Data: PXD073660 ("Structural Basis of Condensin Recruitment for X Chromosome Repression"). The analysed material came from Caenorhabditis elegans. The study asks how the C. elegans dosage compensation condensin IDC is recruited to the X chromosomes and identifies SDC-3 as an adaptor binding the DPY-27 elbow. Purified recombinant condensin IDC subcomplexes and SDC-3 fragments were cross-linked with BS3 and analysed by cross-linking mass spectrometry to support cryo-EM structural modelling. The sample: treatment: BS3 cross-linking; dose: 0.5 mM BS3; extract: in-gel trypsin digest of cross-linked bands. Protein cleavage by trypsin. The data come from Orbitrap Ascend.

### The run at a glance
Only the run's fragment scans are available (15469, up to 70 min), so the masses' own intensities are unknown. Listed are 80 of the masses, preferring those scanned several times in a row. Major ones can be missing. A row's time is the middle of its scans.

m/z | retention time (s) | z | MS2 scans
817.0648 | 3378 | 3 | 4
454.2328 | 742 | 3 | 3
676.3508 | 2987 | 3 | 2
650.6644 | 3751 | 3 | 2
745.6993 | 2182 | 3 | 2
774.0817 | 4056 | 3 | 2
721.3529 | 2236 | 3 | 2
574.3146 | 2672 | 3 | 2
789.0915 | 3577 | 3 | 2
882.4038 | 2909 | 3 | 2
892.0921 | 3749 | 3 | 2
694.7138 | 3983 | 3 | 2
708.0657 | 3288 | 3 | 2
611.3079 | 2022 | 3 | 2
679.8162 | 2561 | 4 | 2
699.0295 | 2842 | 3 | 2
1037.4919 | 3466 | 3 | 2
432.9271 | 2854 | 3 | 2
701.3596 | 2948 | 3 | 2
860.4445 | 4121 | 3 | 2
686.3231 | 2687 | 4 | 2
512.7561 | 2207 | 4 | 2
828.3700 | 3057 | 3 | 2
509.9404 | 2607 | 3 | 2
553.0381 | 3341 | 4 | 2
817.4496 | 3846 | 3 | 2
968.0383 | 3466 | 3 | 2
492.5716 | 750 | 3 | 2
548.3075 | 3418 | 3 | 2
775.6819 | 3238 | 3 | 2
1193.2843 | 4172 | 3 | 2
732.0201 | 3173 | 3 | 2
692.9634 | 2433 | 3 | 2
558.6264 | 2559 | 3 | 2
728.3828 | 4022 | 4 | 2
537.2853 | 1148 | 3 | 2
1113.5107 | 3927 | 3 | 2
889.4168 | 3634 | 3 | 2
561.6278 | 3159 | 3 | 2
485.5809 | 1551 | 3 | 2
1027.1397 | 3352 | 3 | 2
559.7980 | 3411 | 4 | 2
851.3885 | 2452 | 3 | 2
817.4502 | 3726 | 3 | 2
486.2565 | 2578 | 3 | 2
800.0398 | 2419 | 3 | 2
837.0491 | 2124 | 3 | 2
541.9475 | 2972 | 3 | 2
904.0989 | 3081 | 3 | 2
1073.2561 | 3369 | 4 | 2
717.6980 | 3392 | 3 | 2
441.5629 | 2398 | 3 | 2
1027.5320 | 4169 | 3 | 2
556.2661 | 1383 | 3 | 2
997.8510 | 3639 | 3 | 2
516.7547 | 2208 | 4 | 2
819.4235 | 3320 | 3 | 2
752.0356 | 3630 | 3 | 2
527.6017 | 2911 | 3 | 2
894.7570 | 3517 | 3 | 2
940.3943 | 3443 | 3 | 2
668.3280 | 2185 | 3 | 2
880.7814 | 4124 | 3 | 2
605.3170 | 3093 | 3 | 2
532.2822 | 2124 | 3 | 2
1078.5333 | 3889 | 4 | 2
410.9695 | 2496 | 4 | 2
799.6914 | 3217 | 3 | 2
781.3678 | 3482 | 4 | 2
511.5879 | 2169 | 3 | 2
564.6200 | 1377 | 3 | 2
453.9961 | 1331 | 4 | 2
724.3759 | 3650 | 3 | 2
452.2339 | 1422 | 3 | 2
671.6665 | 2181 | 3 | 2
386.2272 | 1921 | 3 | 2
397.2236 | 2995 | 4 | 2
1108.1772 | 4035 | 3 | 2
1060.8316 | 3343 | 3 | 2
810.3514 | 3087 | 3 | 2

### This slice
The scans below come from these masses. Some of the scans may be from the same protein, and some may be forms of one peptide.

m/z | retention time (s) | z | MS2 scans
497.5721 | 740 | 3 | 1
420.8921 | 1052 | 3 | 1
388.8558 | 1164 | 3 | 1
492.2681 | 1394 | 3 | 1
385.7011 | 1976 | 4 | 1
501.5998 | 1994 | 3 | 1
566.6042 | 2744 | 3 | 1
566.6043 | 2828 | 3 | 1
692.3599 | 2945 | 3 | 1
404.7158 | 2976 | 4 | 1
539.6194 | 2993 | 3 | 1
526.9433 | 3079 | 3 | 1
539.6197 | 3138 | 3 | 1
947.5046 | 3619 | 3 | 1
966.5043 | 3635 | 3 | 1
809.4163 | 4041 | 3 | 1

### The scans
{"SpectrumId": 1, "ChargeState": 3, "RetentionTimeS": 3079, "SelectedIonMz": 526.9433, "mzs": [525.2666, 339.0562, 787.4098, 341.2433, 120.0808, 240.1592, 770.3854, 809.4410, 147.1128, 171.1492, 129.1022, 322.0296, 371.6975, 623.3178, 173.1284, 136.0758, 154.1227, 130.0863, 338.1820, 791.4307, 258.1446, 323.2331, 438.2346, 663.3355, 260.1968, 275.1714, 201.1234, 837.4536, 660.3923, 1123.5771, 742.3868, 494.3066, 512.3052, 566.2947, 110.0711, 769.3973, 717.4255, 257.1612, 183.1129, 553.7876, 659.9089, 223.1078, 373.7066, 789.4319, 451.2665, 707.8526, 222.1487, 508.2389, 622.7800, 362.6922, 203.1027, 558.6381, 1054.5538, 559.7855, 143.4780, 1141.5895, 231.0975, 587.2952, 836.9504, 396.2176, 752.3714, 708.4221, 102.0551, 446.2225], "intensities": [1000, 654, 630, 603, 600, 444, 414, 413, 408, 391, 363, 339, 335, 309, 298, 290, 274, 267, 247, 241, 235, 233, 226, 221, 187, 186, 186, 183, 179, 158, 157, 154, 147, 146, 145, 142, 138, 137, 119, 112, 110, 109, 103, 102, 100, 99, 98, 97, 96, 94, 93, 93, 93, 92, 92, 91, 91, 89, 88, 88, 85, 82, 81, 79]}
Call: unknown

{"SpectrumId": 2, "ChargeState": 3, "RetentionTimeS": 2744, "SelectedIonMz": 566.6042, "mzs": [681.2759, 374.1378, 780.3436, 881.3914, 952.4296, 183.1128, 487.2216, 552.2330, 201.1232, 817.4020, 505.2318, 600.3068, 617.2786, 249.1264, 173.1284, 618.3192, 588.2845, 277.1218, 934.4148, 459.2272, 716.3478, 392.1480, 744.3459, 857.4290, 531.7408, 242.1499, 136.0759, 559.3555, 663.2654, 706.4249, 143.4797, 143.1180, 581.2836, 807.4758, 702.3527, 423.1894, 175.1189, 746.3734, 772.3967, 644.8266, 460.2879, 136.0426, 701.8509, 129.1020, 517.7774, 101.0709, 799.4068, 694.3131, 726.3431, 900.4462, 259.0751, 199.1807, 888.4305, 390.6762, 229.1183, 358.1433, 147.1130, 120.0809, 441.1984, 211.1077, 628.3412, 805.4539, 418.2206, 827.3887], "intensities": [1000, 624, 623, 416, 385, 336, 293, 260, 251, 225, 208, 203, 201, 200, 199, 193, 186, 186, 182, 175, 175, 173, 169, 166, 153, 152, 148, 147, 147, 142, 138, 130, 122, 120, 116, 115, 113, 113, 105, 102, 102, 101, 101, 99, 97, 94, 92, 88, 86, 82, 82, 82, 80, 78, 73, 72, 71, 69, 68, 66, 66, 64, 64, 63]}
Call: EVM[Dioxidation]LLQATVEEM[Oxidation]EK - probable, 90%
Protein: Mitotic chromosome and X-chromosome-associated protein mix-1 (mix-1, Q09591)
Fragment annotation: {"101.0709": "imm. Q", "129.1020": "y1-18", "147.1130": "y1", "201.1232": "a2", "211.1077": "b2-18", "229.1183": "b2", "242.1499": "LQ internal", "249.1264": "M[Dioxidation]L-28 internal", "277.1218": "M[Dioxidation]L internal", "374.1378": "b3-18", "390.6762": "y6(2+)", "392.1480": "b3", "423.1894": "y3", "441.1984": "y7(2+)", "487.2216": "b4-18", "505.2318": "b4", "531.7408": "y9-18(2+)", "552.2330": "y4", "588.2845": "y10-18(2+)", "600.3068": "b5-18", "617.2786": "y5-64", "618.3192": "b5", "644.8266": "y11-18(2+)", "663.2654": "y5-18", "681.2759": "y5", "716.3478": "y6-64", "726.3431": "y12-18(2+)", "746.3734": "b6", "780.3436": "y6", "799.4068": "b7-18", "881.3914": "y7", "888.4305": "y8-64", "900.4462": "b8-18", "934.4148": "y8-18", "952.4296": "y8"}

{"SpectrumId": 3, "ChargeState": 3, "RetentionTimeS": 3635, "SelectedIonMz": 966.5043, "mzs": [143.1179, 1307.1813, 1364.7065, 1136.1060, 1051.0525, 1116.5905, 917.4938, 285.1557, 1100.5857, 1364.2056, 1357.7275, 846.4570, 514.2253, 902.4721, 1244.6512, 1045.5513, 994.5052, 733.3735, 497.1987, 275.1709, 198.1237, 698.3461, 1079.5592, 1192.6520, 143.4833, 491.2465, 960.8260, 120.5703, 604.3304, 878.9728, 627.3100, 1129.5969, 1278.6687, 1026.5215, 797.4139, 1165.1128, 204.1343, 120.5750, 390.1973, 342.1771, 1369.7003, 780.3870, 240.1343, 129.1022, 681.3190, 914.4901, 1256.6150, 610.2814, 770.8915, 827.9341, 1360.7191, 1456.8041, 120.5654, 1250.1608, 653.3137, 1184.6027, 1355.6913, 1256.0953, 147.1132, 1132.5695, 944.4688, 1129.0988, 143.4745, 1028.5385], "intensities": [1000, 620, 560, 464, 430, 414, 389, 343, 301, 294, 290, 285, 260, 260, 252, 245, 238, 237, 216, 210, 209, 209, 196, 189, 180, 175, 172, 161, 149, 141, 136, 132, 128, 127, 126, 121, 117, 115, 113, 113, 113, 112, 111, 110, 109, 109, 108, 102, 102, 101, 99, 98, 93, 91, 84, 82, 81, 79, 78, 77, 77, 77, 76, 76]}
Call: unidentified

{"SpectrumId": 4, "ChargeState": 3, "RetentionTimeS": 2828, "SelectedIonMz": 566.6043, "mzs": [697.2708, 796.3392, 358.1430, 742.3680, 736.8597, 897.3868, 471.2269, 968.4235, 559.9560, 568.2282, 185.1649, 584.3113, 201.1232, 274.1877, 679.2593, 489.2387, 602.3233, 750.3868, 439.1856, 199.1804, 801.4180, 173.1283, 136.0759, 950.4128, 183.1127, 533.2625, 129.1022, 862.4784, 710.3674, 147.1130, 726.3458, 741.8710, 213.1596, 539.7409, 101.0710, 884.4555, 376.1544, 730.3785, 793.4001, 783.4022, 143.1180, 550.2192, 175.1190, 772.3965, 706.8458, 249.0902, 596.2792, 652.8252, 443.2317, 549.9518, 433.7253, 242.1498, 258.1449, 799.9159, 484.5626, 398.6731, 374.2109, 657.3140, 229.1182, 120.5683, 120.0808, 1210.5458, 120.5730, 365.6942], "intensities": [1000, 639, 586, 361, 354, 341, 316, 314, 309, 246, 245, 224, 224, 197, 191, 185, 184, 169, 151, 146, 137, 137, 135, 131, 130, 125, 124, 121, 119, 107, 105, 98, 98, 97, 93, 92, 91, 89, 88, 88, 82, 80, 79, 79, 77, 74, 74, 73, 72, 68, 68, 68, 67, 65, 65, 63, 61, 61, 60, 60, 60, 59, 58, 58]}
Call: EVM[Oxidation]LLQATVEEM[Dioxidation]EK - probable, 90%
Protein: Mitotic chromosome and X-chromosome-associated protein mix-1 (mix-1, Q09591)
Fragment annotation: {"101.0710": "imm. Q", "129.1022": "y1-18", "147.1130": "y1", "201.1232": "a2", "229.1182": "b2", "242.1498": "LQ internal", "258.1449": "y2-18", "358.1430": "b3-18", "374.2109": "M[Oxidation]LL internal", "376.1544": "b3", "398.6731": "y6(2+)", "439.1856": "y3", "471.2269": "b4-18", "489.2387": "b4", "539.7409": "y9-18(2+)", "550.2192": "y4-18", "568.2282": "y4", "584.3113": "b5-18", "596.2792": "y10-18(2+)", "602.3233": "b5", "652.8252": "y11-18(2+)", "679.2593": "y5-18", "697.2708": "y5", "726.3458": "y12-18(2+)", "730.3785": "b6", "783.4022": "b7-18", "796.3392": "y6", "801.4180": "b7", "884.4555": "b8-18", "897.3868": "y7", "950.4128": "y8-18", "968.4235": "y8"}

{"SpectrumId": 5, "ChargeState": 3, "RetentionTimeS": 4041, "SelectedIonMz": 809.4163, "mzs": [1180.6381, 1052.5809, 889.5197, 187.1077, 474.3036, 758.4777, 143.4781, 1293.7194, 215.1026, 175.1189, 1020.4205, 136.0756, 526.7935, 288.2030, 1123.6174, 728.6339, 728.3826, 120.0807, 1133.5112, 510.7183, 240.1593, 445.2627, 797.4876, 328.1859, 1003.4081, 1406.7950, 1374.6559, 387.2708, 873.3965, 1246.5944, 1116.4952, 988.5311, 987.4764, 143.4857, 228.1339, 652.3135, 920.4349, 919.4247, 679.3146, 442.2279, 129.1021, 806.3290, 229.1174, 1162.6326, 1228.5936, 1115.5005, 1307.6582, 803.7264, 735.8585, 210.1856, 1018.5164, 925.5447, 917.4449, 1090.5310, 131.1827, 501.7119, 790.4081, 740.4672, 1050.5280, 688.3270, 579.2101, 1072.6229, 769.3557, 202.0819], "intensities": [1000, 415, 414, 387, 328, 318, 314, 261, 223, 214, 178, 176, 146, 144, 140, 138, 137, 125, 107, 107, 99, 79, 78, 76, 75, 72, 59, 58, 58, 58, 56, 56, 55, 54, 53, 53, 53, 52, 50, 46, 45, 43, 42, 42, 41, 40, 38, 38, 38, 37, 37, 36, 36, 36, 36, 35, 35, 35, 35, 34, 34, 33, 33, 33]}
Call: no reliable match

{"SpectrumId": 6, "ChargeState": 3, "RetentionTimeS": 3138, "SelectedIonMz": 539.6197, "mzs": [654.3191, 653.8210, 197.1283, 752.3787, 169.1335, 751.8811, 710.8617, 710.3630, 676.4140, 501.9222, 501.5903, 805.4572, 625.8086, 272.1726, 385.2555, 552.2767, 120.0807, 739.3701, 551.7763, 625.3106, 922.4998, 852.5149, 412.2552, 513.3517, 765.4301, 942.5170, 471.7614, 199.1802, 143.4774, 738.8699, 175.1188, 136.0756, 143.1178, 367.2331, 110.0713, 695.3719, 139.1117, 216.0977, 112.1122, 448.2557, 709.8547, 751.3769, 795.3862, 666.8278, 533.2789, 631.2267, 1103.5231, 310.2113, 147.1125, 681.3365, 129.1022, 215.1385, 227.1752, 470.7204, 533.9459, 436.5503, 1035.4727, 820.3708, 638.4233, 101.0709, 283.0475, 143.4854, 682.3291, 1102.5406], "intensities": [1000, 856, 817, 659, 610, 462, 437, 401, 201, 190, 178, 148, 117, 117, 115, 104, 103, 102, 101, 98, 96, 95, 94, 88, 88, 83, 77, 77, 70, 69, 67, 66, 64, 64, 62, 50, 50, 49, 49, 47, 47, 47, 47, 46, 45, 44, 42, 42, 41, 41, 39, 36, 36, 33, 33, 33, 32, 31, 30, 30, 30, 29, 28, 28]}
Call: VLAESSSSNPMKLPR isolated at M+1 - possible, 55% / none of these - possible, 45%
Protein: EGF-like domain-containing protein (lrp-2, O01768), if the peptide is right
Fragment annotation: {"175.1188": "y1", "272.1726": "y2", "385.2555": "y3", "471.7614": "y8(2+)", "513.3517": "y4", "533.2789": "prec-18(3+)", "666.8278": "y12(2+)", "942.5170": "y8"}

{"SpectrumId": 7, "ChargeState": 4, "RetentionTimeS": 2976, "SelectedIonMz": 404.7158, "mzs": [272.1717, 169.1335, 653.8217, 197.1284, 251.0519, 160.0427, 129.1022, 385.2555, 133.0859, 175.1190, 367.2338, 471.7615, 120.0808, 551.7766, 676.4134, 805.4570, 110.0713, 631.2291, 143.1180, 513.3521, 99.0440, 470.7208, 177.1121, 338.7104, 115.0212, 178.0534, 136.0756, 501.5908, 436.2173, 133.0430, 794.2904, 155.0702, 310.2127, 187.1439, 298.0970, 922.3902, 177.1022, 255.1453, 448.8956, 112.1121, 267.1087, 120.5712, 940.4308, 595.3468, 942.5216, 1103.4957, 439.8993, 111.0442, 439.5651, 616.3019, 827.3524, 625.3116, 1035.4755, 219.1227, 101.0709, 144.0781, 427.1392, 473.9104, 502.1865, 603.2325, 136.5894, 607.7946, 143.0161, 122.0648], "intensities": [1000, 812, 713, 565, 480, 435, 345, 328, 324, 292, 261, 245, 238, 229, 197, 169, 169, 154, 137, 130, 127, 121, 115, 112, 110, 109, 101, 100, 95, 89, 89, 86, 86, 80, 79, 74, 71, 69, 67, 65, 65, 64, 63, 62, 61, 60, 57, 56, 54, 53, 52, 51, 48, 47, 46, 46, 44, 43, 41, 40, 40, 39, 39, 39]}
Call: VLAESSSSNPMKLPR - probable, 90%
Protein: EGF-like domain-containing protein (lrp-2, O01768)
Fragment annotation: {"136.5894": "y2(2+)", "175.1190": "y1", "255.1453": "y2-17", "272.1717": "y2", "385.2555": "y3", "471.7615": "y8(2+)", "513.3521": "y4", "607.7946": "b12-17(2+)", "616.3019": "b12(2+)", "942.5216": "y8", "1103.4957": "b11"}

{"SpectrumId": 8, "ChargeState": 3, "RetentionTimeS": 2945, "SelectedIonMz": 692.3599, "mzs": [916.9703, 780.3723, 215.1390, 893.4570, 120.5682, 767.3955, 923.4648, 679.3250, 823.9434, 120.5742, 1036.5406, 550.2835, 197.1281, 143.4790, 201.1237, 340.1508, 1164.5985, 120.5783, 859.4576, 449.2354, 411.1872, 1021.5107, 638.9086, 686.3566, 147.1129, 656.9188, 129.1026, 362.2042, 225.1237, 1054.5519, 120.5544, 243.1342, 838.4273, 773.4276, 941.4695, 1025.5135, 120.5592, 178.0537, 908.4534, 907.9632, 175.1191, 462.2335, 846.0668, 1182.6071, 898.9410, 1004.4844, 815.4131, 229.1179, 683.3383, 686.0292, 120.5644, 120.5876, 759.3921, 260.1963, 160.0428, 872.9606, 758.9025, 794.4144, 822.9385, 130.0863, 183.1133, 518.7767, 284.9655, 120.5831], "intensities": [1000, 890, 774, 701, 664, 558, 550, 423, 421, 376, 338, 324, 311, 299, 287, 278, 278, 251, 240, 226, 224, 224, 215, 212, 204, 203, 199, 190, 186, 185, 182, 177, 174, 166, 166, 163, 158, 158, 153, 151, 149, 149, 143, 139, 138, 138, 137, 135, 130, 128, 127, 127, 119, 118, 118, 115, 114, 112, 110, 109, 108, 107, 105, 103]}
Call: ELDALNRELQLTETSSQK - likely, 75% / none of these - unlikely, 25%
Fragment annotation: {"129.1026": "y1-18", "130.0863": "y1-17", "147.1129": "y1", "201.1237": "LD-28 internal", "215.1390": "a2", "225.1237": "y4(2+)", "229.1179": "LD internal", "243.1342": "b2", "340.1508": "b3-18", "362.2042": "y3", "411.1872": "b4-18", "449.2354": "y4", "462.2335": "b8-18(2+)", "518.7767": "b9-18(2+)", "550.2835": "y5", "679.3250": "y6", "686.3566": "prec-18(3+)", "767.3955": "y13(2+)", "780.3723": "y7", "794.4144": "b7-18", "823.9434": "y14(2+)", "859.4576": "y15(2+)", "893.4570": "y8", "907.9632": "y16-18(2+)", "908.4534": "y16-17(2+)", "916.9703": "y16(2+)", "923.4648": "b8-18", "941.4695": "b8", "1004.4844": "y9-17", "1021.5107": "y9", "1036.5406": "b9-18", "1054.5519": "b9", "1164.5985": "b10-18", "1182.6071": "b10"}

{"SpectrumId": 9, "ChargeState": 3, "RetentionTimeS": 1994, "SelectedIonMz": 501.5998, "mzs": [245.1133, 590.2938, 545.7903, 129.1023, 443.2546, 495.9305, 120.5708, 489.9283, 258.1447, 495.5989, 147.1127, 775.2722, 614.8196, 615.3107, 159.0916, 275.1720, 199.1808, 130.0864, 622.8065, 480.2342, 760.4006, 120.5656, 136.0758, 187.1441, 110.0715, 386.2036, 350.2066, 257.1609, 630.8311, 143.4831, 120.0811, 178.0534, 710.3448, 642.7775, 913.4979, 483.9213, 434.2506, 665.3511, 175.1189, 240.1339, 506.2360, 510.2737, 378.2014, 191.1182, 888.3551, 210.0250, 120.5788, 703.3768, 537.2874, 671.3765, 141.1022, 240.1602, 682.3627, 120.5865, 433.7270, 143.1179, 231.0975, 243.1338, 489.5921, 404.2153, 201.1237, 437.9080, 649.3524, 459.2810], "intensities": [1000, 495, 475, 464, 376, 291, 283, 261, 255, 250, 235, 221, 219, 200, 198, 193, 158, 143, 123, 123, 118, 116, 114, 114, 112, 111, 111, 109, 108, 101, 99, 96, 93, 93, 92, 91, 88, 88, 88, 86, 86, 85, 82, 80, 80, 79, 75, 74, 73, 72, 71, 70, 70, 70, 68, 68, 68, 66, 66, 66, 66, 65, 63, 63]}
Call: T[Formyl]IKKDEGIWEQK - possible, 45% / [Formyl]-TIKKDEGIWEQK - possible, 40% / none of these - unlikely, 15%
Protein: Mitotic chromosome and X-chromosome-associated protein mix-1 (mix-1, Q09591)
Fragment annotation for the first candidate: {"129.1023": "y1-18", "130.0864": "y1-17", "147.1127": "y1", "159.0916": "imm. W", "243.1338": "b2", "257.1609": "y2-18", "258.1447": "y2-17", "275.1720": "y2", "386.2036": "y3-18", "404.2153": "y3", "495.5989": "prec-18(3+)", "495.9305": "prec-17(3+)", "590.2938": "y4", "614.8196": "b10(2+)", "630.8311": "y10(2+)", "703.3768": "y5", "760.4006": "y6", "913.4979": "b8"}

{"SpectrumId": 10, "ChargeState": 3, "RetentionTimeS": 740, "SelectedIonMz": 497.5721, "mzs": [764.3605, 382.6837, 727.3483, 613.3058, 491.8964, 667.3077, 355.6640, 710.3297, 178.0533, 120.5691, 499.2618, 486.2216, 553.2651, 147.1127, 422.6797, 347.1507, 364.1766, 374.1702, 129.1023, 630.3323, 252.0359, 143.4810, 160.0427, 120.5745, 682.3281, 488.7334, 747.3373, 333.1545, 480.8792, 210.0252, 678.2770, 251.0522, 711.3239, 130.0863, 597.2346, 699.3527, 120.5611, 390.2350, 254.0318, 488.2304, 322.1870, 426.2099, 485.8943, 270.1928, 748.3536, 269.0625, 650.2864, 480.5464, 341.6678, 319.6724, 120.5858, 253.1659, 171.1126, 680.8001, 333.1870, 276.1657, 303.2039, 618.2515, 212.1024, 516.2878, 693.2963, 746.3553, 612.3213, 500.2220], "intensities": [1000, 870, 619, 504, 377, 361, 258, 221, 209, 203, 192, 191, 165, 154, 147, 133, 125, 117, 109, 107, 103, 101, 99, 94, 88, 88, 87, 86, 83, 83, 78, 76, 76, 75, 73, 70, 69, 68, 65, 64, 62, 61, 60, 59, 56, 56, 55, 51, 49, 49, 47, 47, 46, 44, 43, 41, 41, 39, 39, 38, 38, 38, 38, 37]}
Call: no confident match

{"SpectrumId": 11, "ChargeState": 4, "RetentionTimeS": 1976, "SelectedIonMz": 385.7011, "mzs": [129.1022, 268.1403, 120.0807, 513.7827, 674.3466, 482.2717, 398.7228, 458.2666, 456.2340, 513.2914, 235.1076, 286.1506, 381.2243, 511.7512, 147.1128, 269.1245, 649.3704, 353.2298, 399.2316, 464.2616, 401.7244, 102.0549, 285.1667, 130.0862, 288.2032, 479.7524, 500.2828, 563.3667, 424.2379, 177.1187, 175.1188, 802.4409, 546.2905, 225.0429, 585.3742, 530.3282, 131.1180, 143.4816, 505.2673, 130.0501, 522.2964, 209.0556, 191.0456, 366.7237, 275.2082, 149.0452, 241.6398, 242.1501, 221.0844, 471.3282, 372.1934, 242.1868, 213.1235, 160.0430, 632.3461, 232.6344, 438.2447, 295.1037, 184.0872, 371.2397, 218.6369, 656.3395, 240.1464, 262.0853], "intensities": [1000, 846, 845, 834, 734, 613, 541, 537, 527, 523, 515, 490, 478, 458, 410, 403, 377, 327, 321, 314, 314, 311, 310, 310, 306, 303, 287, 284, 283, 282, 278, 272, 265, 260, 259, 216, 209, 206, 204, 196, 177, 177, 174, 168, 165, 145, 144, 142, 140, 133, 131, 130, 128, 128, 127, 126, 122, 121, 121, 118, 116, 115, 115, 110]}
Call: ERITEDFNM[Oxidation]LKK - confident, 99%
Protein: Mitotic chromosome and X-chromosome-associated protein mix-1 (mix-1, Q09591)
Fragment annotation: {"102.0549": "a1", "120.0807": "imm. F", "129.1022": "y1-18", "130.0862": "y1-17", "147.1128": "y1", "241.6398": "b4-18(2+)", "268.1403": "b2-18", "269.1245": "b2-17", "275.2082": "y2", "286.1506": "b2", "366.7237": "y6-64(2+)", "371.2397": "a3", "381.2243": "b3-18", "398.7228": "y6(2+)", "399.2316": "b3", "424.2379": "y7-64(2+)", "456.2340": "y7(2+)", "471.3282": "y4-64", "482.2717": "b4-18", "500.2828": "b4", "511.7512": "y8-18(2+)", "585.3742": "y5-64", "632.3461": "y5-17", "649.3704": "y5"}

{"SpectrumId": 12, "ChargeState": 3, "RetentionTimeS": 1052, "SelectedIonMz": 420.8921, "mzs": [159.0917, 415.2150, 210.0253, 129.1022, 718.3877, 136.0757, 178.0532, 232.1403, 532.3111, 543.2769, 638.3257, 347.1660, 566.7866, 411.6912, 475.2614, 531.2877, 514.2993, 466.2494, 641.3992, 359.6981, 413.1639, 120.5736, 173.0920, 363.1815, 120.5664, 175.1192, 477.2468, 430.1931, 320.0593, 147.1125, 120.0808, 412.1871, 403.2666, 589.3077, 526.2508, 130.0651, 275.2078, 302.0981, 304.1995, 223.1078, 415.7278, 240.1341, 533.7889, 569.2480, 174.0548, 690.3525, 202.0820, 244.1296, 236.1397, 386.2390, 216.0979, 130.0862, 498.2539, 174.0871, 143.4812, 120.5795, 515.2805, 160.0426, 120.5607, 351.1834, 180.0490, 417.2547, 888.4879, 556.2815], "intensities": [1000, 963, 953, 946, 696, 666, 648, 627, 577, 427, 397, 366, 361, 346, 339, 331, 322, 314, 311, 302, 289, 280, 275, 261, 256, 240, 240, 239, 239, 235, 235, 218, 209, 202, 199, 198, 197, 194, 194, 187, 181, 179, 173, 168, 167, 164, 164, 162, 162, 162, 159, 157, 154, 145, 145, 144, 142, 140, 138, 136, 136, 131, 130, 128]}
Call: KDEGIWEQKK - confident, 99%
Protein: Mitotic chromosome and X-chromosome-associated protein mix-1 (mix-1, Q09591)
Fragment annotation: {"129.1022": "y1-18", "130.0862": "y1-17", "147.1125": "y1", "159.0917": "imm. W", "244.1296": "b2", "275.2078": "y2", "302.0981": "DEG internal", "351.1834": "y5-17(2+)", "359.6981": "y5(2+)", "386.2390": "y3-17", "403.2666": "y3", "412.1871": "b4-18", "413.1639": "b4-17", "415.2150": "prec-17(3+)", "430.1931": "b4", "514.2993": "y4-18", "515.2805": "y4-17", "526.2508": "b5-17", "532.3111": "y4", "543.2769": "b5", "566.7866": "y9(2+)", "718.3877": "y5", "888.4879": "y7"}

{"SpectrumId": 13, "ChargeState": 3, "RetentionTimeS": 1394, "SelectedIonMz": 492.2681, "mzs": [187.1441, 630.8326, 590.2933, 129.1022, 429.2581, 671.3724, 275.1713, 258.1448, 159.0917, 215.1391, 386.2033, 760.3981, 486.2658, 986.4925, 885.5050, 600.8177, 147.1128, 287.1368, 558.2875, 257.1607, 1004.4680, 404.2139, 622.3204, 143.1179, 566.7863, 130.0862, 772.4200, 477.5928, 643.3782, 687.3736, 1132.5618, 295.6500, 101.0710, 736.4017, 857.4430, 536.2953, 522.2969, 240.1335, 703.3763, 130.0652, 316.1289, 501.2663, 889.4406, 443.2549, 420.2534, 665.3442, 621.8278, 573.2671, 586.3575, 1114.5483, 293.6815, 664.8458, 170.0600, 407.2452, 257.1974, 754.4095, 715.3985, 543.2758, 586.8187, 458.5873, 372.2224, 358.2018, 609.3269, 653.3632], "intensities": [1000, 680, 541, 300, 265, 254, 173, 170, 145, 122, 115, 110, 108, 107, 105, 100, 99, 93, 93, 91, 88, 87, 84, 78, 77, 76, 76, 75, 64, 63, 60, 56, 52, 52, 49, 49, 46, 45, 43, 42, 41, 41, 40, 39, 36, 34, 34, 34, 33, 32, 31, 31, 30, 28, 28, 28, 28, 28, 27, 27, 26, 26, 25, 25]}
Call: TIKKDEGIWEQK - confident, 99%
Protein: Mitotic chromosome and X-chromosome-associated protein mix-1 (mix-1, Q09591)
Fragment annotation: {"101.0710": "imm. Q", "129.1022": "y1-18", "130.0862": "y1-17", "147.1128": "y1", "159.0917": "imm. W", "187.1441": "a2", "215.1391": "b2", "257.1607": "y2-18", "257.1974": "KK internal", "258.1448": "y2-17", "275.1713": "y2", "287.1368": "y4-17(2+)", "293.6815": "b5(2+)", "295.6500": "y4(2+)", "316.1289": "WE internal", "358.2018": "b6(2+)", "372.2224": "KKD internal", "386.2033": "y3-18", "404.2139": "y3", "443.2549": "b8(2+)", "458.5873": "y11(3+)", "486.2658": "prec-18(3+)", "501.2663": "KKDE internal", "536.2953": "b9(2+)", "566.7863": "y9(2+)", "573.2671": "y4-17", "586.3575": "b5", "590.2933": "y4", "600.8177": "b10(2+)", "621.8278": "y10-18(2+)", "622.3204": "y10-17(2+)", "630.8326": "y10(2+)", "664.8458": "b11(2+)", "665.3442": "b11(2+)+i", "687.3736": "y11(2+)", "703.3763": "y5", "715.3985": "b6", "754.4095": "b7-18", "760.3981": "y6", "772.4200": "b7", "885.5050": "b8", "889.4406": "y7", "1004.4680": "y8", "1114.5483": "y9-18", "1132.5618": "y9"}

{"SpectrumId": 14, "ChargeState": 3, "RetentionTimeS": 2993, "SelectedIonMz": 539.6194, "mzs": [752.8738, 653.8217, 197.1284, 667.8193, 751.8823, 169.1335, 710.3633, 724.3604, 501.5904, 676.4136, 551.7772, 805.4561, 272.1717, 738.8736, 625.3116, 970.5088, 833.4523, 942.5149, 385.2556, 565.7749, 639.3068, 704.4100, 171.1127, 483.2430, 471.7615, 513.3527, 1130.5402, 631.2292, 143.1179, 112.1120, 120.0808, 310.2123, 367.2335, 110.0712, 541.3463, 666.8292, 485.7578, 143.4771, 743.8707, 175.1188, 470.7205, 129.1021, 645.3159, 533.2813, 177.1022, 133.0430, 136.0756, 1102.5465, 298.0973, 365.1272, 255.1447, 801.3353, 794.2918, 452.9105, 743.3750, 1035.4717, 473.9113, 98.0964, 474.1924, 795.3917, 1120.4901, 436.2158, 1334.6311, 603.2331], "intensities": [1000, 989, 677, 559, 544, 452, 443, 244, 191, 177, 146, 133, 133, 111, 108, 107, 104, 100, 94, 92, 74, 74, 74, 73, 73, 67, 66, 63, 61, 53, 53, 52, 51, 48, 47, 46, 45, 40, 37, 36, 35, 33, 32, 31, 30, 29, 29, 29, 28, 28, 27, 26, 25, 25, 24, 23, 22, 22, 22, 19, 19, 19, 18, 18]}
Call: VLAESSSSNPMKLPR isolated at M+1 - likely, 75% / none of these - unlikely, 25%
Protein: EGF-like domain-containing protein (lrp-2, O01768), if the peptide is right
Fragment annotation: {"175.1188": "y1", "255.1447": "y2-17", "272.1717": "y2", "385.2556": "y3", "471.7615": "y8(2+)", "513.3527": "y4", "533.2813": "prec-18(3+)", "666.8292": "y12(2+)", "942.5149": "y8"}

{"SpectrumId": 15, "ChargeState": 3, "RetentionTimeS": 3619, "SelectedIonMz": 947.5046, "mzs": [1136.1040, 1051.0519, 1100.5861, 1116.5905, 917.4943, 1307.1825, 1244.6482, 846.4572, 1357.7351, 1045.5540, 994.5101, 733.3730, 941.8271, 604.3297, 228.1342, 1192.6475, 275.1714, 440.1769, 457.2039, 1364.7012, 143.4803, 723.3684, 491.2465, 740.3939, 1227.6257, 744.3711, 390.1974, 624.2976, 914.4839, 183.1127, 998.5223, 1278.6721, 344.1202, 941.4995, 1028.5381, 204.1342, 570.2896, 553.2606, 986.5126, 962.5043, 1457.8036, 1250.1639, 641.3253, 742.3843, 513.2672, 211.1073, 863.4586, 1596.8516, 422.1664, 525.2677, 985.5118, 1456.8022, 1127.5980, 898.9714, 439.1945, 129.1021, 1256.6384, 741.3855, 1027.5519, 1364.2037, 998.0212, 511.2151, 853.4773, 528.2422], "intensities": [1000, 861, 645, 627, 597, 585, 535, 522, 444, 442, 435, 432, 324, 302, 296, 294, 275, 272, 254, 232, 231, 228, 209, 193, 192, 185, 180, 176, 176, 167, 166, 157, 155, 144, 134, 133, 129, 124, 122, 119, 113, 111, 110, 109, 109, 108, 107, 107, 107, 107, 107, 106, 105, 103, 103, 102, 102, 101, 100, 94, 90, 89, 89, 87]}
Call: LNGGDIAVLC[Carbamidomethyl]QDKVLQAQALELTDAGK - probable, 90%
Protein: Mitotic chromosome and X-chromosome-associated protein mix-1 (mix-1, Q09591)
Fragment annotation: {"129.1021": "y1-18", "204.1342": "y2", "211.1073": "b2-17", "228.1342": "b2", "275.1714": "y3", "344.1202": "NGGD internal", "390.1974": "y4", "439.1945": "b5-18", "440.1769": "b5-17", "457.2039": "b5", "491.2465": "y5", "553.2606": "b6-17", "570.2896": "b6", "604.3297": "y6", "624.2976": "b7-17", "641.3253": "b7", "723.3684": "b8-17", "733.3730": "y7", "740.3939": "b8", "742.3843": "b14(2+)", "846.4572": "y8", "853.4773": "b9", "917.4943": "y9", "941.4995": "prec-18(3+)", "941.8271": "prec-17(3+)", "962.5043": "b18(2+)", "985.5118": "y18-18(2+)", "994.5101": "y18(2+)", "998.0212": "b19(2+)", "998.5223": "b19(2+)+i", "1027.5519": "y10-18", "1045.5540": "y10", "1051.0519": "y19(2+)", "1100.5861": "y20(2+)", "1116.5905": "y11", "1127.5980": "y21-17(2+)", "1136.1040": "y21(2+)", "1192.6475": "y22(2+)", "1227.6257": "y12-17", "1244.6482": "y12", "1250.1639": "y23(2+)", "1278.6721": "y24(2+)", "1307.1825": "y25(2+)", "1357.7351": "y13", "1364.2037": "y26(2+)", "1364.7012": "y26(2+)+i", "1456.8022": "y14", "1457.8036": "y14+i", "1596.8516": "b15"}

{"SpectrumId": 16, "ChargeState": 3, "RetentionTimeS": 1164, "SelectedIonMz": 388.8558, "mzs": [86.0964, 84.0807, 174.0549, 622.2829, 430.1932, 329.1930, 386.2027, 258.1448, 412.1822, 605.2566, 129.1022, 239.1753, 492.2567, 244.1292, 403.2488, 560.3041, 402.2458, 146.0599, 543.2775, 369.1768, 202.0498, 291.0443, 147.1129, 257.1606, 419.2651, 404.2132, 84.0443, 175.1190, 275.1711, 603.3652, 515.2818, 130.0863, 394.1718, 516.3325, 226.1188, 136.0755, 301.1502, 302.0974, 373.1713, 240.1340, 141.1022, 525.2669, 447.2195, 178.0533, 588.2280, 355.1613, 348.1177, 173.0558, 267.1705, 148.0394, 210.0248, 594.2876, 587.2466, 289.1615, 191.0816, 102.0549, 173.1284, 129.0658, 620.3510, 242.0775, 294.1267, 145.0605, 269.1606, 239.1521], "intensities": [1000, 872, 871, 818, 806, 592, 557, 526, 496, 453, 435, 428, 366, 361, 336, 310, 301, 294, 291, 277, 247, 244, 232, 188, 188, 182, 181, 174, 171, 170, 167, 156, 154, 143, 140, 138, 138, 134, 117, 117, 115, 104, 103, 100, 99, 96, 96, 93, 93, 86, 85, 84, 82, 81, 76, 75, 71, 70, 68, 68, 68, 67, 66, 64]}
Relative to scan 12, this peptide measures about 96.11 Da lighter. Recurring here: scan 12's b2, b4, b5 and y1. Shifted by that mass: that scan's y5 to 622.2829 (y4 here).
Call: KDEGIW[Dioxidation]EQK - probable, 90%
Protein: Mitotic chromosome and X-chromosome-associated protein mix-1 (mix-1, Q09591)
Fragment annotation: {"84.0443": "imm. E-18", "84.0807": "imm. K-17", "86.0964": "imm. L/I", "102.0549": "imm. E", "129.1022": "y1-18", "130.0863": "y1-17", "147.1129": "y1", "226.1188": "b2-18", "244.1292": "b2", "257.1606": "y2-18", "258.1448": "y2-17", "275.1711": "y2", "302.0974": "DEG internal", "348.1177": "W[Dioxidation]E internal", "355.1613": "b3-18", "373.1713": "b3", "386.2027": "y3-18", "404.2132": "y3", "412.1822": "b4-18", "430.1932": "b4", "515.2818": "a5", "525.2669": "b5-18", "543.2775": "b5", "605.2566": "y4-17", "622.2829": "y4"}

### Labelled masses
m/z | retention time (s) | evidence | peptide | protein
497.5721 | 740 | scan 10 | unknown | -
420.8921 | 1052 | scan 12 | KDEGIWEQKK | mix-1
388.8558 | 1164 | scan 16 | KDEGIW[Dioxidation]EQK | mix-1
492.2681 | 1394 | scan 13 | TIKKDEGIWEQK | mix-1
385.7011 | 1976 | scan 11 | ERITEDFNM[Oxidation]LKK | mix-1
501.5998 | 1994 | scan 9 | T[Formyl]IKKDEGIWEQK (site uncertain) | mix-1
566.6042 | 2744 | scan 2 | EVM[Dioxidation]LLQATVEEM[Oxidation]EK | mix-1
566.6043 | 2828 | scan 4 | EVM[Oxidation]LLQATVEEM[Dioxidation]EK | mix-1
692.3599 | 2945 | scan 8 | ELDALNRELQLTETSSQK (uncertain) | -
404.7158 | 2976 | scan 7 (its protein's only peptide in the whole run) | VLAESSSSNPMKLPR | lrp-2 (rests on one peptide)
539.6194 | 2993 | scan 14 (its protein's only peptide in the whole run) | VLAESSSSNPMKLPR isolated at M+1 (uncertain) | lrp-2, if the peptide is right (rests on one peptide)
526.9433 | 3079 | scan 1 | unknown | -
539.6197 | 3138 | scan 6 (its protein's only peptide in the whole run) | VLAESSSSNPMKLPR isolated at M+1 (uncertain) | lrp-2, if the peptide is right (rests on one peptide)
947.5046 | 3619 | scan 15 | LNGGDIAVLC[Carbamidomethyl]QDKVLQAQALELTDAGK | mix-1
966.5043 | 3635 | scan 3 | unknown | -
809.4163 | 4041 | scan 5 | unknown | -

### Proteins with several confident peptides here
- Scans 2, 4, 9, 11, 12, 13, 15 and 16: 6 peptides of Mitotic chromosome and X-chromosome-associated protein mix-1 (mix-1, Q09591). These scans cover residues 833-859, 1021-1032 and 1186-1212 of its 1244 residues.